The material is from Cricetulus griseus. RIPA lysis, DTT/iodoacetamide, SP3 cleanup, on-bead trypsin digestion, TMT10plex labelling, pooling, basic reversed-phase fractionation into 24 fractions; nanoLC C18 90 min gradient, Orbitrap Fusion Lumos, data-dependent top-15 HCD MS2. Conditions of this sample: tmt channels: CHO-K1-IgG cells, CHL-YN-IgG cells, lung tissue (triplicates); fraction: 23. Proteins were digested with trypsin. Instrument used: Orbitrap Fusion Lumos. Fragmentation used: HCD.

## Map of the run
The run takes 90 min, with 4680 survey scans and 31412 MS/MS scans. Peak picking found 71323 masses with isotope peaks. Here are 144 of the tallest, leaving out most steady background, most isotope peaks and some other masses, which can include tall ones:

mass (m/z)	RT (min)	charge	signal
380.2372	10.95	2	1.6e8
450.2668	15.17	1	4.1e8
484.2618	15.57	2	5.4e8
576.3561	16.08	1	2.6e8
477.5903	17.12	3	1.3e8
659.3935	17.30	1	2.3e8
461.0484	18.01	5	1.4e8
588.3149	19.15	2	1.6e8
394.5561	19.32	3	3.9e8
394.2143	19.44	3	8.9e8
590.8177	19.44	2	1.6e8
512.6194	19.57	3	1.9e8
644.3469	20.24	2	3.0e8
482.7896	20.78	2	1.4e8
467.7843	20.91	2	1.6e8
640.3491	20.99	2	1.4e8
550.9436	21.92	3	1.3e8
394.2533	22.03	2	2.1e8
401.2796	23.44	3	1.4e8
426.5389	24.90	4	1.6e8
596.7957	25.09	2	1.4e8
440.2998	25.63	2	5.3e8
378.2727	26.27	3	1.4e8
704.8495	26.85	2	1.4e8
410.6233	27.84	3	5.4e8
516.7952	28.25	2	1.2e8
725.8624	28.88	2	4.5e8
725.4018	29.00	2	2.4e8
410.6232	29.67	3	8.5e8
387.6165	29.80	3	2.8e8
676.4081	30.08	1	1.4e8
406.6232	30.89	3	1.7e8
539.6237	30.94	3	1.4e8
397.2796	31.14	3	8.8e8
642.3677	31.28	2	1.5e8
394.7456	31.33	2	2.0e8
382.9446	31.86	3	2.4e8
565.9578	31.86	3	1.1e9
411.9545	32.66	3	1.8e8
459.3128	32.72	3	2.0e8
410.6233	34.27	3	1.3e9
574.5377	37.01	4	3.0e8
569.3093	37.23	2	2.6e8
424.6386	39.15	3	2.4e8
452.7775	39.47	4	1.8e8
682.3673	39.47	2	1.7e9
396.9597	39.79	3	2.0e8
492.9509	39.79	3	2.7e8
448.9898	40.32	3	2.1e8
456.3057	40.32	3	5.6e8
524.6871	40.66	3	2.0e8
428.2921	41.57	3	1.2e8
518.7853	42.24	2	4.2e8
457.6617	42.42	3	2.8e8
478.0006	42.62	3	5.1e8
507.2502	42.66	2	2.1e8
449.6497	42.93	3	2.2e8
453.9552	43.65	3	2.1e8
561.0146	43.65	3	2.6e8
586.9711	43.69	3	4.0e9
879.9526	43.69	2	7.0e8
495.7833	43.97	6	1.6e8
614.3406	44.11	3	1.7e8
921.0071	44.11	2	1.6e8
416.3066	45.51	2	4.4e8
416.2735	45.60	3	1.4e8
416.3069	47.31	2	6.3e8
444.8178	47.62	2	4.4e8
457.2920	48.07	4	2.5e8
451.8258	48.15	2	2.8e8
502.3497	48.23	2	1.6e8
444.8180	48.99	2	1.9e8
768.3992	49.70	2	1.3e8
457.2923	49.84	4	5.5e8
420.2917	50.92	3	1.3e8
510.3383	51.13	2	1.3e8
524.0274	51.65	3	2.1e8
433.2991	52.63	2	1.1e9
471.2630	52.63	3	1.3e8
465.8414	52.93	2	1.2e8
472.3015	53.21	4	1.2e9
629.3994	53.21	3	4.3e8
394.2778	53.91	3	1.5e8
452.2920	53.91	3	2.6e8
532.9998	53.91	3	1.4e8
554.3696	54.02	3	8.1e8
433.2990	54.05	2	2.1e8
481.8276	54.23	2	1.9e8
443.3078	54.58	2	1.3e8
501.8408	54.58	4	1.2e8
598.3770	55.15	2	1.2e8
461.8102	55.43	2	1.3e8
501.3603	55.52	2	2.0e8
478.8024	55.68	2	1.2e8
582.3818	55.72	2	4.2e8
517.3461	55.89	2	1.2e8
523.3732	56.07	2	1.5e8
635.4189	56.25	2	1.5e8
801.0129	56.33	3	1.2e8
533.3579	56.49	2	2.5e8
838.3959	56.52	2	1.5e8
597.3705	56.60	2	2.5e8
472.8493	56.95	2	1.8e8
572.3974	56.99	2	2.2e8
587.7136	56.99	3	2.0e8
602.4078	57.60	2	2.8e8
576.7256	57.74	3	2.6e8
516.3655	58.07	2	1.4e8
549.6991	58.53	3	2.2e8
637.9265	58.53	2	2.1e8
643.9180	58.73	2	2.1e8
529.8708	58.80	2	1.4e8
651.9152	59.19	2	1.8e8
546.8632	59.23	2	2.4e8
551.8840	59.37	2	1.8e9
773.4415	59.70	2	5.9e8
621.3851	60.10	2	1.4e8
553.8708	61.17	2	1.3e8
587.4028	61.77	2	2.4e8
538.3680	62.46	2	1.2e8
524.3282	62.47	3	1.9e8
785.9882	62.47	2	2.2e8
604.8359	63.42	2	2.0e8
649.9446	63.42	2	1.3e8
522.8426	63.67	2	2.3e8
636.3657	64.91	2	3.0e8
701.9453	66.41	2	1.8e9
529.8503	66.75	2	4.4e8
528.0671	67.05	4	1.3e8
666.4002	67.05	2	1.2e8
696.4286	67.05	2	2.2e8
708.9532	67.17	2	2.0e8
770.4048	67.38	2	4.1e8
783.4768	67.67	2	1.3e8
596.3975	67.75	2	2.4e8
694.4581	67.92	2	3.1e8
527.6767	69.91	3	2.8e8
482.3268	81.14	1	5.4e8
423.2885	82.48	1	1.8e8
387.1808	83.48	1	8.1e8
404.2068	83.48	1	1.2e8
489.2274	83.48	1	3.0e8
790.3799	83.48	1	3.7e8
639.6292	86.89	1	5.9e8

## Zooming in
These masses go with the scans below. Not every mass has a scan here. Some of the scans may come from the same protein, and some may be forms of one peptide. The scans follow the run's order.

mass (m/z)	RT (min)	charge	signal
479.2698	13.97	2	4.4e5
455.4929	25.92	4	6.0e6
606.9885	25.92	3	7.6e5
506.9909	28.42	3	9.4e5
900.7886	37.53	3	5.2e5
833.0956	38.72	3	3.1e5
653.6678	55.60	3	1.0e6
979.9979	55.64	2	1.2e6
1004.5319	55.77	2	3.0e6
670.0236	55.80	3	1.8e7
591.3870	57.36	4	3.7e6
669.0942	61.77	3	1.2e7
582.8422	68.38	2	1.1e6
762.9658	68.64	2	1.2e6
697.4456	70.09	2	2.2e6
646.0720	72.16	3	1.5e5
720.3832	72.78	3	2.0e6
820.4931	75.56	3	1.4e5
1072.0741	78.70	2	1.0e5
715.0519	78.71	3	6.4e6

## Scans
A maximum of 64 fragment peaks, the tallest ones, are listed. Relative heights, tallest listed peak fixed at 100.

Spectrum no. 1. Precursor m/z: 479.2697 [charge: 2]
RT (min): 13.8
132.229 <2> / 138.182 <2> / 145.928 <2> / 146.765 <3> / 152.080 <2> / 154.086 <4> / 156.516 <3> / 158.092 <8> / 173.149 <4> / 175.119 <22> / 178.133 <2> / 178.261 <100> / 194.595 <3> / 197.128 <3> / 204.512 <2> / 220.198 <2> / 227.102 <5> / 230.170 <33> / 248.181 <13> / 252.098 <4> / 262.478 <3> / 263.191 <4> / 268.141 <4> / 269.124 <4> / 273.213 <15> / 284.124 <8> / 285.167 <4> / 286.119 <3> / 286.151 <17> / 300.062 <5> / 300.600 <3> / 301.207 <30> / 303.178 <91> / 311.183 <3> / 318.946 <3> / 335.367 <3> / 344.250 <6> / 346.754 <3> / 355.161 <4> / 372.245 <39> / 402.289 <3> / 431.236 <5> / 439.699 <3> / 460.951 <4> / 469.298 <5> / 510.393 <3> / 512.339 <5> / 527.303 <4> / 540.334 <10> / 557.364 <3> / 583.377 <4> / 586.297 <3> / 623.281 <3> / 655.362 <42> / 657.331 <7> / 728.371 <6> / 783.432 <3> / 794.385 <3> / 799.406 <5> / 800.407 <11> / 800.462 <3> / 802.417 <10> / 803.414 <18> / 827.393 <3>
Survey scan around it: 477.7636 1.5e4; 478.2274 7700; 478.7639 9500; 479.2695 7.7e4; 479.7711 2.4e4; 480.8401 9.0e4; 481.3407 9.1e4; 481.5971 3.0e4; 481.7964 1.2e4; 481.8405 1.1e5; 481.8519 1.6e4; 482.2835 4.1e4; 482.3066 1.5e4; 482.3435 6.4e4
Proposed peptides:
- (+229.16)-AAPADQR: 99%
Peak assignments: 175.12 [y1], 303.18 [y2], 586.30 [y5], 657.33 [y6], 301.21 [b1], 372.25 [b2], 469.30 [b3], 540.33 [b4], 655.36 [b5], 158.09 [y1-17], 285.17 [y2-18], 286.15 [y2-17], 273.21 [a1], 344.25 [a2], 512.34 [a4], 284.12 [PAD internal], 355.16 [APAD internal], 230.17 [intact tag]

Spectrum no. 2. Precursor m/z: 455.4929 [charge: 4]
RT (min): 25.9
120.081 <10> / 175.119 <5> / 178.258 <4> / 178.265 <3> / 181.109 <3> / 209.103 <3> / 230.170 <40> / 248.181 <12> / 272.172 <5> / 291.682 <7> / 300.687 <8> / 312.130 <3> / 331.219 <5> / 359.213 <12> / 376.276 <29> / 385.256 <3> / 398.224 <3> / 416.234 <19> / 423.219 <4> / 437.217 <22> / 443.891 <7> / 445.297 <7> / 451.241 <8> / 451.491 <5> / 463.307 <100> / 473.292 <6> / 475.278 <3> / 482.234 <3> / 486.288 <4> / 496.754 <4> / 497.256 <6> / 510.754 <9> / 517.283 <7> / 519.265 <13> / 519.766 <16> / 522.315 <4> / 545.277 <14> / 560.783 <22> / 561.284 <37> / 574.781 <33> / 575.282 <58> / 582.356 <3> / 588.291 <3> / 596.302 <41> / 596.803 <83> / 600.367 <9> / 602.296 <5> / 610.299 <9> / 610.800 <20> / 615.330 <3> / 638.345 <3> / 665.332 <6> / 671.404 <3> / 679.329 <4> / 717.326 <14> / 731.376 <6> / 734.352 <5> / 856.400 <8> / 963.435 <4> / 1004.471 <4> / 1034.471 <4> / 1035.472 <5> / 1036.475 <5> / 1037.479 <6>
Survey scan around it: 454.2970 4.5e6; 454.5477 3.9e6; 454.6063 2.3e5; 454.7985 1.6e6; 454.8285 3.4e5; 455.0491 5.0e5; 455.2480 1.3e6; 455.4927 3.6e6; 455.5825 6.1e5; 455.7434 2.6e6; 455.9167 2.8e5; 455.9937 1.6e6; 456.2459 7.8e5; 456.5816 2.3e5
Proposed peptides:
- (+229.16)-EGEGDRFQAHSK(+229.16): 99%
Peak assignments: 376.28 [y1], 463.31 [y2], 600.37 [y3], 300.69 [y3^2], 671.40 [y4], 359.21 [b1], 416.23 [b2], 545.28 [b3], 602.30 [b4], 717.33 [b5], 437.22 [b6^2], 510.75 [b7^2], 574.78 [b8^2], 610.30 [b9^2], 445.30 [y2-18], 582.36 [y3-18], 291.68 [y3-18^2], 398.22 [b2-18], 856.40 [b6-17], 331.22 [a1], 517.28 [a3], 451.24 [p-17^4], 181.11 [AH-28 internal], 209.10 [AH internal], 120.08 [imm(F)], 230.17 [intact tag], 451.49 [p-17^4 M+1]

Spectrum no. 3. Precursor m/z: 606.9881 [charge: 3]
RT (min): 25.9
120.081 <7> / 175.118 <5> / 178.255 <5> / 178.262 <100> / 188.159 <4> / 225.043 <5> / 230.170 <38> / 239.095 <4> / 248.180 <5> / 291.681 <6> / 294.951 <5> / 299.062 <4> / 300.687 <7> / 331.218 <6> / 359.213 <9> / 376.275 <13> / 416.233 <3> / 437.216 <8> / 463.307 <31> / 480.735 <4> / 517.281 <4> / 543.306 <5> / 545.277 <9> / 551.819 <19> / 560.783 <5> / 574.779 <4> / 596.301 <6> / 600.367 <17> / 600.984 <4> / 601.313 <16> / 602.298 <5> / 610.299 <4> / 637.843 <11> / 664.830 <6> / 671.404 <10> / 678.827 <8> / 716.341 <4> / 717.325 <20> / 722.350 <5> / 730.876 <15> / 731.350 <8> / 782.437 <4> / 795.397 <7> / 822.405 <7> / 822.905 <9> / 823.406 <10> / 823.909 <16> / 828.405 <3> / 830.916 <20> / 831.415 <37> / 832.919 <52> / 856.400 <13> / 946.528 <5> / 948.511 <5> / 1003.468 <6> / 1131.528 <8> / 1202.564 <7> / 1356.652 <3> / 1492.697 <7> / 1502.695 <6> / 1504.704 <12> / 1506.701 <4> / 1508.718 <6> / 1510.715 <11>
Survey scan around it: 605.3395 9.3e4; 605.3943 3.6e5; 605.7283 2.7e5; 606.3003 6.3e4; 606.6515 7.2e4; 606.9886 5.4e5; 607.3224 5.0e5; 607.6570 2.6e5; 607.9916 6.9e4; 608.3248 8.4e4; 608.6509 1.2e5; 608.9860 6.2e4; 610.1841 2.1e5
Same neutral mass as scan 2, at another charge and at about the same time. Shared peaks include scan 2's b6^2, b8^2, b9^2, y1, y2, y3, y3^2 and y4.
Proposed peptides:
- (+229.16)-EGEGDRFQAHSK(+229.16): 99%
Peak assignments: 376.28 [y1], 463.31 [y2], 600.37 [y3], 300.69 [y3^2], 671.40 [y4], 946.53 [y6], 551.82 [y7^2], 637.84 [y9^2], 730.88 [y11^2], 359.21 [b1], 416.23 [b2], 545.28 [b3], 602.30 [b4], 717.33 [b5], 437.22 [b6^2], 574.78 [b8^2], 610.30 [b9^2], 1356.65 [b10], 678.83 [b10^2], 722.35 [b11^2], 291.68 [y3-18^2], 782.44 [y5-17], 543.31 [y7-17^2], 856.40 [b6-17], 1003.47 [b7-17], 1131.53 [b8-17], 1202.56 [b9-17], 331.22 [a1], 517.28 [a3], 600.98 [p-18^3], 601.31 [p-17^3], 120.08 [imm(F)], 230.17 [intact tag]

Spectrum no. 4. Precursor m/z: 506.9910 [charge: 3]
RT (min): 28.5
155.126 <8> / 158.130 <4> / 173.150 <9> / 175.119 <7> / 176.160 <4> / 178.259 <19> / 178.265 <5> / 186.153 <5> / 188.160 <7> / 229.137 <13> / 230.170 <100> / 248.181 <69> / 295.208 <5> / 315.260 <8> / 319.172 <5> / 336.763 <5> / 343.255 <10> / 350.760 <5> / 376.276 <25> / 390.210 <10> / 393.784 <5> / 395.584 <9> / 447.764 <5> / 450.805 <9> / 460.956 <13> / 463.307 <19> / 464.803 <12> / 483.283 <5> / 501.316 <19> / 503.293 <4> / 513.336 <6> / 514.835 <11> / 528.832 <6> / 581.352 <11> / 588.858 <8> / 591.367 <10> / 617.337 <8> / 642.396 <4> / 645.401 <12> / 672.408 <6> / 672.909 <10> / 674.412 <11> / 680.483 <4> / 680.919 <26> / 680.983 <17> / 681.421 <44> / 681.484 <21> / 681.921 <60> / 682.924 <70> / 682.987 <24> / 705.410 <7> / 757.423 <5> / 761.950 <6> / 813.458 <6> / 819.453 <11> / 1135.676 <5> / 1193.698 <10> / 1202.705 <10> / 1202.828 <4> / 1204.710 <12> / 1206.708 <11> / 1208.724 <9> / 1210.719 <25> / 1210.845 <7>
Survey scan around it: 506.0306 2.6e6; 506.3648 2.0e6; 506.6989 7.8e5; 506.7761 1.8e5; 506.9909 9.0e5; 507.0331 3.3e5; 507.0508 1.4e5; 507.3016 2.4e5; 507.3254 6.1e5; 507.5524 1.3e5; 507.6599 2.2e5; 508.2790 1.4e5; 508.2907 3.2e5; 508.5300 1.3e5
Proposed peptides:
- (+229.16)-LK(+229.16)NNQSK(+229.16): 99%
Peak assignments: 376.28 [y1], 463.31 [y2], 591.37 [y3], 705.41 [y4], 819.45 [y5], 588.86 [y6^2], 343.26 [b1], 350.76 [b2^2], 464.80 [b4^2], 528.83 [b5^2], 315.26 [a1], 501.32 [p-17^3], 230.17 [intact tag]

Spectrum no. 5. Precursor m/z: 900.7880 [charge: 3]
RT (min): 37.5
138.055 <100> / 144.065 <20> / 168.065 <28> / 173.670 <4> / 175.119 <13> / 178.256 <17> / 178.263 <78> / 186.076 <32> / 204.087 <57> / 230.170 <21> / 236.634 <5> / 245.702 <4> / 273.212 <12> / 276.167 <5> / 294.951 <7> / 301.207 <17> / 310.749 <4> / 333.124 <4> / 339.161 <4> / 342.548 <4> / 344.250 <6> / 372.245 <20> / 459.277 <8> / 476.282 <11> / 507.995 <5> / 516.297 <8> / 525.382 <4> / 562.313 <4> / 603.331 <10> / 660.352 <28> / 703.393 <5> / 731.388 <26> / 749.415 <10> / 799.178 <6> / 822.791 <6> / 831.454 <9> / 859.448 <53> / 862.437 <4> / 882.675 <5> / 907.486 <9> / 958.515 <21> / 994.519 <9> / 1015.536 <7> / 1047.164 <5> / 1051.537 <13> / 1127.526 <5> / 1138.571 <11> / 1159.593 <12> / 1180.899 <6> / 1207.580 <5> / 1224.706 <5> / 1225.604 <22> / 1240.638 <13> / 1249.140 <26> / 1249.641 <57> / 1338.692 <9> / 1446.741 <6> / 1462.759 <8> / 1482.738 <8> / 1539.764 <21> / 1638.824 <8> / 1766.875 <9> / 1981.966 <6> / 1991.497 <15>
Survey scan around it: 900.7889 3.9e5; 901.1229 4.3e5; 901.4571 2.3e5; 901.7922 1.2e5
Proposed peptides:
- (+229.16)-AASGSGAQVGGSISSGSSASSVTVTR plus O-linked sugar of composition HexNAc1 (+203.079 Da), site not determined: 90%
Peak assignments: 175.12 [y1], 276.17 [y2], 476.28 [y4], 749.42 [y7], 907.49 [y9], 994.52 [y10], 1051.54 [y11], 1138.57 [y12], 1225.60 [y13], 1338.69 [y14], 1482.74 [y16], 1539.76 [y17], 1638.82 [y18], 1766.88 [y19], 1981.97 [y22], 301.21 [b1], 372.25 [b2], 459.28 [b3], 516.30 [b4], 603.33 [b5], 660.35 [b6], 731.39 [b7], 859.45 [b8], 958.52 [b9], 1015.54 [b10], 1159.59 [b12], 1446.74 [b15], 273.21 [a1], 344.25 [a2], 703.39 [a7], 831.45 [a8], 138.06 [HexNAc fragment oxonium], 144.07 [HexNAc fragment oxonium], 168.07 [HexNAc-2H2O oxonium], 186.08 [HexNAc-H2O oxonium], 204.09 [HexNAc oxonium], 1249.14 [Y0^2], 230.17 [intact tag], 1249.64 [Y0^2 M+1]

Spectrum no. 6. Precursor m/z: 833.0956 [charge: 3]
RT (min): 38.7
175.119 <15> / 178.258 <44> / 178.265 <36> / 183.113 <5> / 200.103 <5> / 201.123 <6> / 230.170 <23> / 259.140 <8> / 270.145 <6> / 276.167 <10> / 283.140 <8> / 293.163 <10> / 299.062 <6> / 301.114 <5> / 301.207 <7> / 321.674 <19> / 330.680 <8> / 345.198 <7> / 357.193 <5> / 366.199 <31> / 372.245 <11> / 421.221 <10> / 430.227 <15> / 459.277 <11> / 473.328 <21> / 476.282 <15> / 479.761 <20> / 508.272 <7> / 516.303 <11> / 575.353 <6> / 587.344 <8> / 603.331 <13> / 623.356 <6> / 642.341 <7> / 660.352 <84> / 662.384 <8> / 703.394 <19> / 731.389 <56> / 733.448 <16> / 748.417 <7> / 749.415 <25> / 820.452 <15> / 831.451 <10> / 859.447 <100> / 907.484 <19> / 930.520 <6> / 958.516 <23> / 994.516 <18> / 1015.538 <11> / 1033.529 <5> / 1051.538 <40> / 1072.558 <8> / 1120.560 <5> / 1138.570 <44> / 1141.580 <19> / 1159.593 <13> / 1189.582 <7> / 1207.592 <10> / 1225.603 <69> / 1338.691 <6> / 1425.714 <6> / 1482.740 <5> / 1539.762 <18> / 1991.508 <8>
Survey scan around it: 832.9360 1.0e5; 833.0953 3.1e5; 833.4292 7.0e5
Proposed peptides:
- (+229.16)-AASGSGAQVGGSISSGSSASSVTVTR: 99%
Peak assignments: 175.12 [y1], 276.17 [y2], 476.28 [y4], 575.35 [y5], 662.38 [y6], 749.42 [y7], 820.45 [y8], 907.48 [y9], 994.52 [y10], 1051.54 [y11], 1138.57 [y12], 1225.60 [y13], 1338.69 [y14], 1425.71 [y15], 1482.74 [y16], 1539.76 [y17], 301.21 [b1], 372.25 [b2], 459.28 [b3], 516.30 [b4], 603.33 [b5], 660.35 [b6], 731.39 [b7], 859.45 [b8], 958.52 [b9], 1015.54 [b10], 1072.56 [b11], 1159.59 [b12], 259.14 [y2-17], 1033.53 [y11-18], 1120.56 [y12-18], 1207.59 [y13-18], 642.34 [b6-18], 1141.58 [b12-18], 703.39 [a7], 831.45 [a8], 930.52 [a9], 183.11 [SI-18 internal], 200.10 [AQ internal], 201.12 [SI internal], 230.17 [intact tag]

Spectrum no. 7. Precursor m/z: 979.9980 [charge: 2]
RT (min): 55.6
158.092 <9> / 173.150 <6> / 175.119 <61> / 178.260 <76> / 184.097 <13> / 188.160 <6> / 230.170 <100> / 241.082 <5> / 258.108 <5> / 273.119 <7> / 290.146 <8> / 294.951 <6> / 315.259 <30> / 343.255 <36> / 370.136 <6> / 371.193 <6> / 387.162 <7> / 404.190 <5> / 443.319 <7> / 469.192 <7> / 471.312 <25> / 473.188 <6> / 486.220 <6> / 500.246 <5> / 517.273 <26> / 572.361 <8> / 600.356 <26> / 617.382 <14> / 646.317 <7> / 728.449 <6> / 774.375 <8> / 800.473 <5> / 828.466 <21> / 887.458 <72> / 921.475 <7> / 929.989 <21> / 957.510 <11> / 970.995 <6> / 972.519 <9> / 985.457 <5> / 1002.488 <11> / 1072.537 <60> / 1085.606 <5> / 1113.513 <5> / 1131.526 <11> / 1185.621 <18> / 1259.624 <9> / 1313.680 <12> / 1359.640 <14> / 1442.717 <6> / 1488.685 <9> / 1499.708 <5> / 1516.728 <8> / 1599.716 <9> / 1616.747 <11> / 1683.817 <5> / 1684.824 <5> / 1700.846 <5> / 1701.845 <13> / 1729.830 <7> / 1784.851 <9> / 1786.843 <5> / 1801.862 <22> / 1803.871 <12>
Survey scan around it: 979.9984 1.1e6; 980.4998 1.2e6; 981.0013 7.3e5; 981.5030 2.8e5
Proposed peptides:
- (+229.16)-LQEK(+100.02)EDLQELNDR: 90%
Peak assignments: 175.12 [y1], 290.15 [y2], 404.19 [y3], 517.27 [y4], 646.32 [y5], 774.38 [y6], 887.46 [y7], 1002.49 [y8], 1131.53 [y9], 1359.64 [y10], 1488.69 [y11], 1616.75 [y12], 343.26 [b1], 471.31 [b2], 600.36 [b3], 828.47 [b4], 957.51 [b5], 1072.54 [b6], 1185.62 [b7], 1313.68 [b8], 1442.72 [b9], 158.09 [y1-17], 273.12 [y2-17], 387.16 [y3-17], 500.25 [y4-17], 985.46 [y8-17], 1113.51 [y9-18], 1599.72 [y12-17], 315.26 [a1], 443.32 [a2], 572.36 [a3], 800.47 [a4], 971.00 [p-18^2], 258.11 [QE internal], 371.19 [LQE internal], 473.19 [K(+100.02)ED internal], 486.22 [QEK(+100.02) internal], 230.17 [intact tag]

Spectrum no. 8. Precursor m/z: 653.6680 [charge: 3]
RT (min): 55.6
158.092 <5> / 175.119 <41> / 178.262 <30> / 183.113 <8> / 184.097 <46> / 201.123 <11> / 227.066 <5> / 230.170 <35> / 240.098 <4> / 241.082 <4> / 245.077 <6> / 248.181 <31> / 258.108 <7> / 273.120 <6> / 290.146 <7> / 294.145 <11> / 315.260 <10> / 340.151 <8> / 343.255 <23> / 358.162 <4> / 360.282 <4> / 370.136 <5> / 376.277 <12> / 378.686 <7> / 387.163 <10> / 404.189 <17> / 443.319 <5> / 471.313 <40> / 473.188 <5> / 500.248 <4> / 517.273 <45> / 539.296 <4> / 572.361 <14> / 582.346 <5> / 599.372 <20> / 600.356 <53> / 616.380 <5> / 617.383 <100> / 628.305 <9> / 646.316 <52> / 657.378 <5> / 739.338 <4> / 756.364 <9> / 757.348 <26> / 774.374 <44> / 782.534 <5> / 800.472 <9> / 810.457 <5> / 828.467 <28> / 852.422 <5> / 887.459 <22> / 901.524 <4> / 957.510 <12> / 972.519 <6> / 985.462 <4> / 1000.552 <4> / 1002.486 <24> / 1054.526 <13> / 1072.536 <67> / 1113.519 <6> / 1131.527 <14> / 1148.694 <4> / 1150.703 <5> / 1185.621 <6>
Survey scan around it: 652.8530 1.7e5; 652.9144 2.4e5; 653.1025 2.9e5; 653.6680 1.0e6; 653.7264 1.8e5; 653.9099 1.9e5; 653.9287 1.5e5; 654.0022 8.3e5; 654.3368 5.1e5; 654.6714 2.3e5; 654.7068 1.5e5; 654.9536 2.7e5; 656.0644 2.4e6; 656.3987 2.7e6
Same neutral mass as scan 7, in a different charge state and at about the same time. Recurring here: that scan's y2, y3, y4, y5, y6, y7, y8 and y9.
Proposed peptides:
- (+229.16)-LQEK(+100.02)EDLQELNDR: 90%
Peak assignments: 175.12 [y1], 290.15 [y2], 404.19 [y3], 517.27 [y4], 646.32 [y5], 774.37 [y6], 887.46 [y7], 1002.49 [y8], 1131.53 [y9], 343.26 [b1], 471.31 [b2], 600.36 [b3], 828.47 [b4], 957.51 [b5], 1072.54 [b6], 1185.62 [b7], 158.09 [y1-17], 273.12 [y2-17], 387.16 [y3-17], 500.25 [y4-17], 628.31 [y5-18], 756.36 [y6-18], 757.35 [y6-17], 378.69 [y6-18^2], 985.46 [y8-17], 1113.52 [y9-18], 582.35 [b3-18], 810.46 [b4-18], 1054.53 [b6-18], 315.26 [a1], 443.32 [a2], 572.36 [a3], 800.47 [a4], 227.07 [ED-18 internal], 240.10 [QE-18 internal], 245.08 [ED internal], 258.11 [QE internal], 340.15 [EK(+100.02)-18 internal], 358.16 [EK(+100.02) internal], 473.19 [K(+100.02)ED internal], 230.17 [intact tag]

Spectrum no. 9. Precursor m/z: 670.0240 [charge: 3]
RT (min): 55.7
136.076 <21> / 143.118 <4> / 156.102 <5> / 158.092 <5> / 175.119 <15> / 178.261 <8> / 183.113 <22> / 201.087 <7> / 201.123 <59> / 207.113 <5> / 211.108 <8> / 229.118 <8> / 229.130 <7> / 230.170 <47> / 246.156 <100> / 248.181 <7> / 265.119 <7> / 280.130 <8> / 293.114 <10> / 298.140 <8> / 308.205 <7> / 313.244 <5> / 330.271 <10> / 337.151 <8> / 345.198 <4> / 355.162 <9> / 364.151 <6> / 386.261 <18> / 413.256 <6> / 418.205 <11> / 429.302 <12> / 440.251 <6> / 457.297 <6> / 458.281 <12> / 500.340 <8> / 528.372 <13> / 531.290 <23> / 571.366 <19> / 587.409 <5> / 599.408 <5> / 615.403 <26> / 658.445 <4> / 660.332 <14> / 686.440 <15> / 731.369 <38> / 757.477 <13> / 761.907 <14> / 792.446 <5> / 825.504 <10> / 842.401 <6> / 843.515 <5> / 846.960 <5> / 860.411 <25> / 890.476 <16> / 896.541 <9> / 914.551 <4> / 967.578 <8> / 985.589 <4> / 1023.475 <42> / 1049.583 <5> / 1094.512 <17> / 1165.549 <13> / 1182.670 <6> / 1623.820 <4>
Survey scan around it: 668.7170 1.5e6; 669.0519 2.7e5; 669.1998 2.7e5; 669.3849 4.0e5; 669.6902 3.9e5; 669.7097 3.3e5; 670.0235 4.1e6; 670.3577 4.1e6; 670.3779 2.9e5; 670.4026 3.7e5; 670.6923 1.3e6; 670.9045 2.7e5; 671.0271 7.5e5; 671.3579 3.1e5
Proposed peptides:
- EVSGIK(+229.16)AAYEAELGDAR: 99%
Peak assignments: 175.12 [y1], 246.16 [y2], 418.21 [y4], 531.29 [y5], 660.33 [y6], 731.37 [y7], 860.41 [y8], 1023.48 [y9], 1094.51 [y10], 1165.55 [y11], 761.91 [y12^2], 846.96 [y14^2], 890.48 [y15^2], 229.12 [b2], 843.52 [b6], 914.55 [b7], 985.59 [b8], 158.09 [y1-17], 229.13 [y2-17], 842.40 [y8-18], 211.11 [b2-18], 298.14 [b3-18], 355.16 [b4-18], 825.50 [b6-18], 413.26 [b6-18^2], 896.54 [b7-18], 967.58 [b8-18], 201.12 [a2], 201.09 [EA internal], 265.12 [YE-28 internal], 293.11 [YE internal], 364.15 [AYE internal], 429.30 [K(+229.16)A internal], 500.34 [K(+229.16)AA internal], 528.37 [GIK(+229.16) internal], 599.41 [GIK(+229.16)A internal], 615.40 [SGIK(+229.16) internal], 136.08 [imm(Y)], 230.17 [intact tag]

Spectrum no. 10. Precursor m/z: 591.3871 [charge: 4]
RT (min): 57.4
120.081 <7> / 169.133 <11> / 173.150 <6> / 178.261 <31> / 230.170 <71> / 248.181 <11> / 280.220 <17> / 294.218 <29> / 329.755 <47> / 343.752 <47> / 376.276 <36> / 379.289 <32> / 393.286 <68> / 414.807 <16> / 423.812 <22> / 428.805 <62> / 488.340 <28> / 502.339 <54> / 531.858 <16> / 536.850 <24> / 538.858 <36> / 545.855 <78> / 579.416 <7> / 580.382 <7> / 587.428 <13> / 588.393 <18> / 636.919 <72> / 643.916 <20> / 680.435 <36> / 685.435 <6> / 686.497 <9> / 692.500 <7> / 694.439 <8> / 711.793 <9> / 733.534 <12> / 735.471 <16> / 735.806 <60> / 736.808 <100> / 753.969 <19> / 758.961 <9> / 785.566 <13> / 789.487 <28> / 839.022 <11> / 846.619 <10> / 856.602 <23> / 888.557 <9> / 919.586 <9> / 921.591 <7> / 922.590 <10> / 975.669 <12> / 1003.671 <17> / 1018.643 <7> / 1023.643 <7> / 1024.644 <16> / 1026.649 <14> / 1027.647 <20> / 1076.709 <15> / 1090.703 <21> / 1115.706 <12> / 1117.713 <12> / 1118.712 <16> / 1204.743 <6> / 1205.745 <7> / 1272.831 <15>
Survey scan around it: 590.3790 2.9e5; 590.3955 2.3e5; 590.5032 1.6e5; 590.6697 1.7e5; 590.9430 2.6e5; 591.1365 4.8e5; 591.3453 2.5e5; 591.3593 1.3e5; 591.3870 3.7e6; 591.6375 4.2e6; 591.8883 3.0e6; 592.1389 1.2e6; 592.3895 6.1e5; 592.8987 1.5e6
Proposed peptides:
- (+229.16)-K(+229.16)VVAFSPVTELK(+229.16)K(+229.16): 99%
Peak assignments: 376.28 [y1], 733.53 [y2], 846.62 [y3], 423.81 [y3^2], 975.67 [y4], 1076.71 [y5], 538.86 [y5^2], 588.39 [y6^2], 1272.83 [y7], 636.92 [y7^2], 680.44 [y8^2], 753.97 [y9^2], 789.49 [y10^2], 839.02 [y11^2], 888.56 [y12^2], 587.43 [b1], 294.22 [b1^2], 686.50 [b2], 343.75 [b2^2], 785.57 [b3], 393.29 [b3^2], 856.60 [b4], 428.81 [b4^2], 1003.67 [b5], 502.34 [b5^2], 1090.70 [b6], 545.86 [b6^2], 643.92 [b8^2], 694.44 [b9^2], 758.96 [b10^2], 536.85 [b6-18^2], 685.44 [b9-18^2], 120.08 [imm(F)], 230.17 [intact tag]

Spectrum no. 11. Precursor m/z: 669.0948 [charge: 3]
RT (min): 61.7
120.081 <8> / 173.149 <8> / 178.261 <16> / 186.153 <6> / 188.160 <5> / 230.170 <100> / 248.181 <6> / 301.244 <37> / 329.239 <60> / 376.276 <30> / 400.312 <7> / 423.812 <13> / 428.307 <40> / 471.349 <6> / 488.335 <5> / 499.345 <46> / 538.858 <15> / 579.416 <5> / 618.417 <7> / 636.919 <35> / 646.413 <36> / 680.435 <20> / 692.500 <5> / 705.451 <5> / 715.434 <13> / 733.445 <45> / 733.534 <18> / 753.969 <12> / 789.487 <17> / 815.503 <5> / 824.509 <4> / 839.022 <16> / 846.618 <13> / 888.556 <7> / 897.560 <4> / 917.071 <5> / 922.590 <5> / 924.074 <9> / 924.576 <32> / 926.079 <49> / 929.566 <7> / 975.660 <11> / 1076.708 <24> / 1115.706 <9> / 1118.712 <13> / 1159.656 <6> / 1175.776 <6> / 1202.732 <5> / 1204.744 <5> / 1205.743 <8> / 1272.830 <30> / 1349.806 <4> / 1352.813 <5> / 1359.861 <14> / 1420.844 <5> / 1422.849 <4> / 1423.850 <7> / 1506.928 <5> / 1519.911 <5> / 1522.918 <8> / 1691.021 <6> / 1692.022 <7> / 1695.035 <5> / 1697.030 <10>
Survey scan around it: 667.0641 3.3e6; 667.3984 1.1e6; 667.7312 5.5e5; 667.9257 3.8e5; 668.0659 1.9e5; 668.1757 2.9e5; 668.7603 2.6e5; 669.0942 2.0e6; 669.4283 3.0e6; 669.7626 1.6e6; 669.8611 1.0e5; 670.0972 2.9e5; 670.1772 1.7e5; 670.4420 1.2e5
Relative to scan 10, the neutral mass is about 357.26 Da lighter. Recurring here: scan 10's y5, y5^2, y7, y7^2, y8^2, y9^2, y10^2 and y11^2. Shifted by that mass: scan 10's b2 to 329.24 (b1 here), b3 to 428.31 (b2 here), b4 to 499.35 (b3 here), b5 to 646.41 (b4 here), b6 to 733.45 (b5 here).
Proposed peptides:
- (+229.16)-VVAFSPVTELK(+229.16)K(+229.16): 99%
Peak assignments: 376.28 [y1], 733.53 [y2], 846.62 [y3], 423.81 [y3^2], 975.66 [y4], 488.34 [y4^2], 1076.71 [y5], 538.86 [y5^2], 1175.78 [y6], 1272.83 [y7], 636.92 [y7^2], 1359.86 [y8], 680.44 [y8^2], 1506.93 [y9], 753.97 [y9^2], 789.49 [y10^2], 839.02 [y11^2], 329.24 [b1], 428.31 [b2], 499.35 [b3], 646.41 [b4], 733.45 [b5], 929.57 [b7], 1159.66 [b9], 815.50 [b11^2], 715.43 [b5-18], 301.24 [a1], 400.31 [a2], 471.35 [a3], 618.42 [a4], 705.45 [a5], 897.56 [PVTELK(+229.16) internal], 120.08 [imm(F)], 230.17 [intact tag]

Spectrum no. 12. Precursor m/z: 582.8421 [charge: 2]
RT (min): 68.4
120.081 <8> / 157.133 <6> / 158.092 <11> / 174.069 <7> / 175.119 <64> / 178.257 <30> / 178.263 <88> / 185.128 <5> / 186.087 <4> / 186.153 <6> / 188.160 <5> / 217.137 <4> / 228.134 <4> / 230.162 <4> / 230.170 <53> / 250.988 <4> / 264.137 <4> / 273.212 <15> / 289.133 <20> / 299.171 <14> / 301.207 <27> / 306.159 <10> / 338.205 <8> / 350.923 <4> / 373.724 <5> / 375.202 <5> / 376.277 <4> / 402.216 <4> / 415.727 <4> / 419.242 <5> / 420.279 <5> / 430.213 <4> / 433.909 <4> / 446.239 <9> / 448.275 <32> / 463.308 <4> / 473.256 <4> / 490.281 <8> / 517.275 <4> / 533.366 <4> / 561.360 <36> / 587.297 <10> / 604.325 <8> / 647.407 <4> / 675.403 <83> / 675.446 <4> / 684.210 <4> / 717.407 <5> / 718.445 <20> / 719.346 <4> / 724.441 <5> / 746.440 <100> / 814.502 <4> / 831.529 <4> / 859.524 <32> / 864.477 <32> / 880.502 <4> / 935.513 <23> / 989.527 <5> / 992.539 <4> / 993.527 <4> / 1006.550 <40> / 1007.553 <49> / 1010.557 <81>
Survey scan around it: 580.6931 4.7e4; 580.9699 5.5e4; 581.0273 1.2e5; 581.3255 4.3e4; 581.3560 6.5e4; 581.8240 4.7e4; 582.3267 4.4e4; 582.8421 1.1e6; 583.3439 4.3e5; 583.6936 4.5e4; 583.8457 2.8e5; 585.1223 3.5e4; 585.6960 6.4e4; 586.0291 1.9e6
Proposed peptides:
- (+229.16)-AFLNAIMR: 99%
Peak assignments: 175.12 [y1], 306.16 [y2], 419.24 [y3], 490.28 [y4], 604.33 [y5], 717.41 [y6], 864.48 [y7], 301.21 [b1], 448.28 [b2], 561.36 [b3], 675.40 [b4], 746.44 [b5], 859.52 [b6], 158.09 [y1-17], 289.13 [y2-17], 402.22 [y3-17], 473.26 [y4-17], 587.30 [y5-17], 273.21 [a1], 420.28 [a2], 533.37 [a3], 647.41 [a4], 718.45 [a5], 831.53 [a6], 157.13 [AI-28 internal], 185.13 [AI internal], 186.09 [NA internal], 228.13 [LN internal], 299.17 [LNA internal], 375.20 [FLN internal], 430.21 [NAIM internal], 446.24 [FLNA internal], 120.08 [imm(F)], 230.17 [intact tag]

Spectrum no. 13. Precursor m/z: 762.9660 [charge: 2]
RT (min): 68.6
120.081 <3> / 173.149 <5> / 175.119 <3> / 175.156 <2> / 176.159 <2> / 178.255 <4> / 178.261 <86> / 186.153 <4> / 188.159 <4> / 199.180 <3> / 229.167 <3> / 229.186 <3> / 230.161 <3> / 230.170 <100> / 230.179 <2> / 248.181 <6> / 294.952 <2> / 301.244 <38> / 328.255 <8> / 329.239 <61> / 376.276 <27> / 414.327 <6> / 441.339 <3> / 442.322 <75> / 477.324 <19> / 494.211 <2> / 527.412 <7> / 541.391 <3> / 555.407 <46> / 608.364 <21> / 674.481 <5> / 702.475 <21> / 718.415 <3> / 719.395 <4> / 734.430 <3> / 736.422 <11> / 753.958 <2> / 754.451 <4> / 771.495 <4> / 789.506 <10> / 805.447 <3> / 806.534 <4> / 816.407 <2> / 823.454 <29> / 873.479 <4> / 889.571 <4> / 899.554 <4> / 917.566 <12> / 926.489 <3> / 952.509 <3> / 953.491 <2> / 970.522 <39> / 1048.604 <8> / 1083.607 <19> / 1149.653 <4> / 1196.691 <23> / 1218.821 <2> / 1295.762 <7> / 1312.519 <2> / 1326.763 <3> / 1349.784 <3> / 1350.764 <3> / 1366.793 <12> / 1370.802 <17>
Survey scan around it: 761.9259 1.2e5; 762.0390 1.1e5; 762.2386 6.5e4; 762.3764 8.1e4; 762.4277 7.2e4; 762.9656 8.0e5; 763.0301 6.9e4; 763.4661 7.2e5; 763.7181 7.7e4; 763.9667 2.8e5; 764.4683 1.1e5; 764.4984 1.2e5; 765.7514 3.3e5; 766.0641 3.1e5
Proposed peptides:
- (+229.16)-VLIFSQMTK(+229.16): 99%
Peak assignments: 376.28 [y1], 477.32 [y2], 608.36 [y3], 736.42 [y4], 823.45 [y5], 970.52 [y6], 1083.61 [y7], 1196.69 [y8], 329.24 [b1], 442.32 [b2], 555.41 [b3], 702.48 [b4], 789.51 [b5], 917.57 [b6], 1048.60 [b7], 1149.65 [b8], 718.42 [y4-18], 719.40 [y4-17], 805.45 [y5-18], 952.51 [y6-18], 953.49 [y6-17], 771.50 [b5-18], 899.55 [b6-18], 301.24 [a1], 414.33 [a2], 527.41 [a3], 674.48 [a4], 889.57 [a6], 753.96 [p-18^2], 754.45 [p-17^2], 120.08 [imm(F)], 230.17 [intact tag]

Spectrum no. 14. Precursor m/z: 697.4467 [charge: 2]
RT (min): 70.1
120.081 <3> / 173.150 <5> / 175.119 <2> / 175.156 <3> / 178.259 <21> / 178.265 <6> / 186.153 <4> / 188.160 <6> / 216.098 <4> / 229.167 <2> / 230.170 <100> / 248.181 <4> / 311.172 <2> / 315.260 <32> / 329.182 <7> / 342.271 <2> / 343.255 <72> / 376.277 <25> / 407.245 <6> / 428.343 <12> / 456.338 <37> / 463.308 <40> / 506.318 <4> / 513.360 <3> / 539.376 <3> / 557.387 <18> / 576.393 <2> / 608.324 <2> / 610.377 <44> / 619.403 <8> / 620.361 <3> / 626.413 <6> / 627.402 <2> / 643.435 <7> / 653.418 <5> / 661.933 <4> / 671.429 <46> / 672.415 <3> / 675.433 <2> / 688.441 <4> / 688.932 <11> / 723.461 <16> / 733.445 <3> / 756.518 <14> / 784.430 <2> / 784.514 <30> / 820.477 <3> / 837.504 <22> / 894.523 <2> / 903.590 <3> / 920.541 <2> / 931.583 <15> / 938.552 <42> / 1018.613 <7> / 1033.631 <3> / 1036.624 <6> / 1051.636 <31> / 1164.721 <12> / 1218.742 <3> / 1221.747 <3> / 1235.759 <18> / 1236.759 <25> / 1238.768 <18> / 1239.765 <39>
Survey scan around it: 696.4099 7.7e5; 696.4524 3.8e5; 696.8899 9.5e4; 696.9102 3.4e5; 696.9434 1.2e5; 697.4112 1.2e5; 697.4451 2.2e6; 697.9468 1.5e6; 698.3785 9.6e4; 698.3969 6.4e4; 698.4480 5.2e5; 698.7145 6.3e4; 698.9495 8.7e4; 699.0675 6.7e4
Proposed peptides:
- (+229.16)-LITNIFSK(+229.16): 99%
Peak assignments: 376.28 [y1], 463.31 [y2], 610.38 [y3], 723.46 [y4], 837.50 [y5], 938.55 [y6], 1051.64 [y7], 343.26 [b1], 456.34 [b2], 557.39 [b3], 671.43 [b4], 784.51 [b5], 931.58 [b6], 1018.61 [b7], 820.48 [y5-17], 920.54 [y6-18], 1033.63 [y7-18], 539.38 [b3-18], 653.42 [b4-18], 315.26 [a1], 428.34 [a2], 643.44 [a4], 756.52 [a5], 903.59 [a6], 688.44 [p-18^2], 688.93 [p-17^2], 216.10 [TN internal], 311.17 [ITN-18 internal], 329.18 [ITN internal], 120.08 [imm(F)], 230.17 [intact tag]

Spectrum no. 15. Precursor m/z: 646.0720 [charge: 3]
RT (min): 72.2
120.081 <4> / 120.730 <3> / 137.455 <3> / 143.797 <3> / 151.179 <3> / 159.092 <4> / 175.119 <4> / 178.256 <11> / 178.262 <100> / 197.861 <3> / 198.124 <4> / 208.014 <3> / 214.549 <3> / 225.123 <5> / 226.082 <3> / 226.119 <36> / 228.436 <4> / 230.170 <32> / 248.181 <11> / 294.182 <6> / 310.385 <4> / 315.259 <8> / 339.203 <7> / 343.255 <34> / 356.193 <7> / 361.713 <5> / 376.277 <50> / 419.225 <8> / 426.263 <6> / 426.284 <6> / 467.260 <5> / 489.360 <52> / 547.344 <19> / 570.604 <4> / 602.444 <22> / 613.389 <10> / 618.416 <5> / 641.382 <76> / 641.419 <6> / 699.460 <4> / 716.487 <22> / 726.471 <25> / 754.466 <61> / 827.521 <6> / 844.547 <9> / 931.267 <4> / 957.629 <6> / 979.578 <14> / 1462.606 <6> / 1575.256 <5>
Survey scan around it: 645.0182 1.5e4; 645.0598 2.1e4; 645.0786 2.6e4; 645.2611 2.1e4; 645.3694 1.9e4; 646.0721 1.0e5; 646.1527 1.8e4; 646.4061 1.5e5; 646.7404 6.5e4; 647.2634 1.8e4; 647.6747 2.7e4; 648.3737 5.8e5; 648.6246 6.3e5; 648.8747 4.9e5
Proposed peptides:
- (+229.16)-LPSNLPQLQNLIK(+229.16): 99%
Peak assignments: 376.28 [y1], 489.36 [y2], 602.44 [y3], 716.49 [y4], 844.55 [y5], 957.63 [y6], 343.26 [b1], 641.38 [b4], 754.47 [b5], 979.58 [b7], 699.46 [y4-17], 827.52 [y5-17], 315.26 [a1], 613.39 [a4], 726.47 [a5], 198.12 [PQ-28 internal], 226.12 [PQ internal], 339.20 [LPQ internal], 356.19 [LQN internal], 467.26 [PQLQ internal], 230.17 [intact tag]

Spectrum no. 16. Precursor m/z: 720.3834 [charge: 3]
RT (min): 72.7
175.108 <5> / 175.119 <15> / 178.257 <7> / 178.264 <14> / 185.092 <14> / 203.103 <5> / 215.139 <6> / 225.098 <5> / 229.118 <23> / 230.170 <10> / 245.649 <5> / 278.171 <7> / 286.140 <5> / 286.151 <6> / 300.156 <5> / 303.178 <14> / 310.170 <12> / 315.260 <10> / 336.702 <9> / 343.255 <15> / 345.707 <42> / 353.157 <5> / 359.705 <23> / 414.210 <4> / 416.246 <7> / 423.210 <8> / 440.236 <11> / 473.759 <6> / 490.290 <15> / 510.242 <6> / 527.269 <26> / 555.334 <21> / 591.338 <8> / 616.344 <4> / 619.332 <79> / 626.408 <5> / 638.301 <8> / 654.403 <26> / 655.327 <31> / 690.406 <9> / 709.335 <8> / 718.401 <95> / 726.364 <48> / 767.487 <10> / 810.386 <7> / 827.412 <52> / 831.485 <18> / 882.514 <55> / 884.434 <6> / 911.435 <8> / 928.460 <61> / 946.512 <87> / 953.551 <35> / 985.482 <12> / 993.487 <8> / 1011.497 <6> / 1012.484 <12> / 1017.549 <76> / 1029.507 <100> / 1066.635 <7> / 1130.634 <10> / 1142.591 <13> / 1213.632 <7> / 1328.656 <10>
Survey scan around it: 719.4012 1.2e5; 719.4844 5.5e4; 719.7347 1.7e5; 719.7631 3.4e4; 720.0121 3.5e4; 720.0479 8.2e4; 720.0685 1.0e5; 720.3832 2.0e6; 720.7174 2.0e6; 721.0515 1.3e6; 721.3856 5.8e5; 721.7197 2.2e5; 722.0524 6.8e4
Proposed peptides:
- (+229.16)-IM(+15.99)EVIDAITTTAQSHQR: 99%
Peak assignments: 175.12 [y1], 303.18 [y2], 440.24 [y3], 527.27 [y4], 655.33 [y5], 726.36 [y6], 827.41 [y7], 414.21 [y7^2], 928.46 [y8], 1029.51 [y9], 1142.59 [y10], 1213.63 [y11], 1328.66 [y12], 343.26 [b1], 490.29 [b2], 619.33 [b3], 718.40 [b4], 831.49 [b5], 946.51 [b6], 1017.55 [b7], 1130.63 [b8], 286.15 [y2-17], 423.21 [y3-17], 510.24 [y4-17], 638.30 [y5-17], 709.34 [y6-17], 810.39 [y7-17], 911.44 [y8-17], 1011.50 [y9-18], 1012.48 [y9-17], 555.33 [b3-64], 654.40 [b4-64], 767.49 [b5-64], 882.51 [b6-64], 953.55 [b7-64], 1066.64 [b8-64], 315.26 [a1], 591.34 [a3], 690.41 [a4], 175.11 [TT-28 internal], 185.09 [TT-18 internal], 203.10 [TT internal], 215.14 [IT internal], 225.10 [SH internal], 229.12 [EV internal], 300.16 [IDA internal], 353.16 [QSH internal], 230.17 [intact tag]

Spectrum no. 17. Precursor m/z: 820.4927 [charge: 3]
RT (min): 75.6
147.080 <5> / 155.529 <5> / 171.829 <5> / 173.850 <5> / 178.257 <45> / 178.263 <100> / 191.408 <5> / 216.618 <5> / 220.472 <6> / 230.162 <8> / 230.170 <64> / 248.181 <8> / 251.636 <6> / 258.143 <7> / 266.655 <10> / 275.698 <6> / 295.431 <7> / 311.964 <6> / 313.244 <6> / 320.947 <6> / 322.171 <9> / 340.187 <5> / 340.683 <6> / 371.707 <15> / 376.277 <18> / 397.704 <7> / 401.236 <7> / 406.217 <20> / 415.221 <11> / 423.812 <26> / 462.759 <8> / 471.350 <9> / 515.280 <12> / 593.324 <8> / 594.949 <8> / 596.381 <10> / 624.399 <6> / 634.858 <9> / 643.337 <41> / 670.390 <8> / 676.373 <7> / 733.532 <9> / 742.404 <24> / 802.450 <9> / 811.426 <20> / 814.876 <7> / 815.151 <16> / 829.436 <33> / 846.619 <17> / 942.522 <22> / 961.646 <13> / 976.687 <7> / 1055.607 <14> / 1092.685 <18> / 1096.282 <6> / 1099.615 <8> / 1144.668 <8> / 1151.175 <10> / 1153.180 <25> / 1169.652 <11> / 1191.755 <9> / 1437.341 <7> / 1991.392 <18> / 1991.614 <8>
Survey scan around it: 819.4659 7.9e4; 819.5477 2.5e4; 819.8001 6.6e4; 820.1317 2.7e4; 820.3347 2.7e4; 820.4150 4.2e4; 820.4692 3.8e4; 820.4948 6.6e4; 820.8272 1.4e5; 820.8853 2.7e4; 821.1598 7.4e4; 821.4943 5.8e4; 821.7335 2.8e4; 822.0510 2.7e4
Proposed peptides:
- (+229.16)-GGGNQVSLLNVVMDLK(+229.16)K(+229.16): 99%
Peak assignments: 376.28 [y1], 733.53 [y2], 846.62 [y3], 423.81 [y3^2], 961.65 [y4], 1092.69 [y5], 1191.76 [y6], 596.38 [y6^2], 401.24 [b3], 515.28 [b4], 643.34 [b5], 742.40 [b6], 829.44 [b7], 942.52 [b8], 1055.61 [b9], 1169.65 [b10], 811.43 [b7-18], 230.17 [intact tag]

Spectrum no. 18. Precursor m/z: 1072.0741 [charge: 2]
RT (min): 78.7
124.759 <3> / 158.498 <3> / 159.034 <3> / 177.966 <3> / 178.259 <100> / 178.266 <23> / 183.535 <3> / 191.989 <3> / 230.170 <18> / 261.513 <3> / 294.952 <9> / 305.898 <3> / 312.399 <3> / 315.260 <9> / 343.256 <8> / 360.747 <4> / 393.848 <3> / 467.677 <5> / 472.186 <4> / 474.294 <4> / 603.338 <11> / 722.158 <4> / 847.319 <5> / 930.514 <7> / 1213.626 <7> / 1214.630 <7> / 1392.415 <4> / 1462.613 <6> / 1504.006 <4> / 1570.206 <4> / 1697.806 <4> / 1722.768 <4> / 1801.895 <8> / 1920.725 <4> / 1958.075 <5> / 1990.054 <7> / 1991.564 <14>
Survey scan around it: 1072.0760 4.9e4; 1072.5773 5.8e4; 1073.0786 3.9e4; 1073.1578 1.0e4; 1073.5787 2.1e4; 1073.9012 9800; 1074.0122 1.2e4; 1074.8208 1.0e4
Relative to scan 16, the neutral mass is about 15.99 Da lighter. Recurring here: scan 16's b1 and y11. Moved by the same mass: scan 16's b2 to 474.29, b3 to 603.34, b6 to 930.51.
Proposed peptides:
- (+229.16)-IMEVIDAITTTAQSHQR: 90%
Peak assignments: 1213.63 [y11], 343.26 [b1], 474.29 [b2], 603.34 [b3], 930.51 [b6], 315.26 [a1], 230.17 [intact tag], 1214.63 [y11 M+1]

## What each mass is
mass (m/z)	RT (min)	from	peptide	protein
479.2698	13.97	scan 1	(+229.16)-AAPADQR	Parp3
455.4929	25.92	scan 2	(+229.16)-EGEGDRFQAHSK(+229.16)	Parp3
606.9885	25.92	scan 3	(+229.16)-EGEGDRFQAHSK(+229.16)	Parp3
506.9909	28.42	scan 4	(+229.16)-LK(+229.16)NNQSK(+229.16)	Chd4
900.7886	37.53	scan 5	(+229.16)-AASGSGAQVGGSISSGSSASSVTVTR and O-linked sugar of composition HexNAc1 (+203.079 Da), position not fixed by the fragments	Lmna
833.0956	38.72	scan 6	(+229.16)-AASGSGAQVGGSISSGSSASSVTVTR	Lmna
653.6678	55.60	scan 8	(+229.16)-LQEK(+100.02)EDLQELNDR	Lmna
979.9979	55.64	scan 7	(+229.16)-LQEK(+100.02)EDLQELNDR	Lmna
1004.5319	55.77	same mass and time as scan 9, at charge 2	EVSGIK(+229.16)AAYEAELGDAR	Lmna
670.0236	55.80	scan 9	EVSGIK(+229.16)AAYEAELGDAR	Lmna
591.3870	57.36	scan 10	(+229.16)-K(+229.16)VVAFSPVTELK(+229.16)K(+229.16)	Pfkl
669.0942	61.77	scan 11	(+229.16)-VVAFSPVTELK(+229.16)K(+229.16)	Pfkl
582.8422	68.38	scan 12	(+229.16)-AFLNAIMR	Chd4
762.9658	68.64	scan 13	(+229.16)-VLIFSQMTK(+229.16)	Chd4
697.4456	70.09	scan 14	(+229.16)-LITNIFSK(+229.16)	Parp3
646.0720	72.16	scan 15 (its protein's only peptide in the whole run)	(+229.16)-LPSNLPQLQNLIK(+229.16)	Sdad1 (rests on one peptide)
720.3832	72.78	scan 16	(+229.16)-IM(+15.99)EVIDAITTTAQSHQR	Pfkl
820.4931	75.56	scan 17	(+229.16)-GGGNQVSLLNVVMDLK(+229.16)K(+229.16)	Chd4
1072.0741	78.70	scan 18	(+229.16)-IMEVIDAITTTAQSHQR	Pfkl
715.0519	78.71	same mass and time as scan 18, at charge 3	(+229.16)-IMEVIDAITTTAQSHQR	Pfkl

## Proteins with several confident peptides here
- Scans 1, 2, 3 and 14: 3 peptides of Poly [ADP-ribose] polymerase (Parp3, G3H896). These scans cover residues 36-42, 186-193 and 358-369 of its 527 residues.
- Scans 4, 12, 13 and 17: 4 peptides of Chromodomain-helicase-DNA-binding protein 4 (Chd4, A0A9J7GE95). These scans cover residues 878-884, 1001-1017, 1069-1077 and 1451-1458 of its 1954 residues.
- Scans 5, 6, 7, 8 and 9: 3 peptides of Prelamin-A/C (Lmna, A0A9J7J7R1). These scans cover residues 79-91, 123-139 and 648-673 of its 713 residues.
- Scans 10, 11, 16 and 18: 3 peptides of ATP-dependent 6-phosphofructokinase (Pfkl, A0A8C2M7T8). These scans cover residues 185-201 and 715-727 of its 780 residues.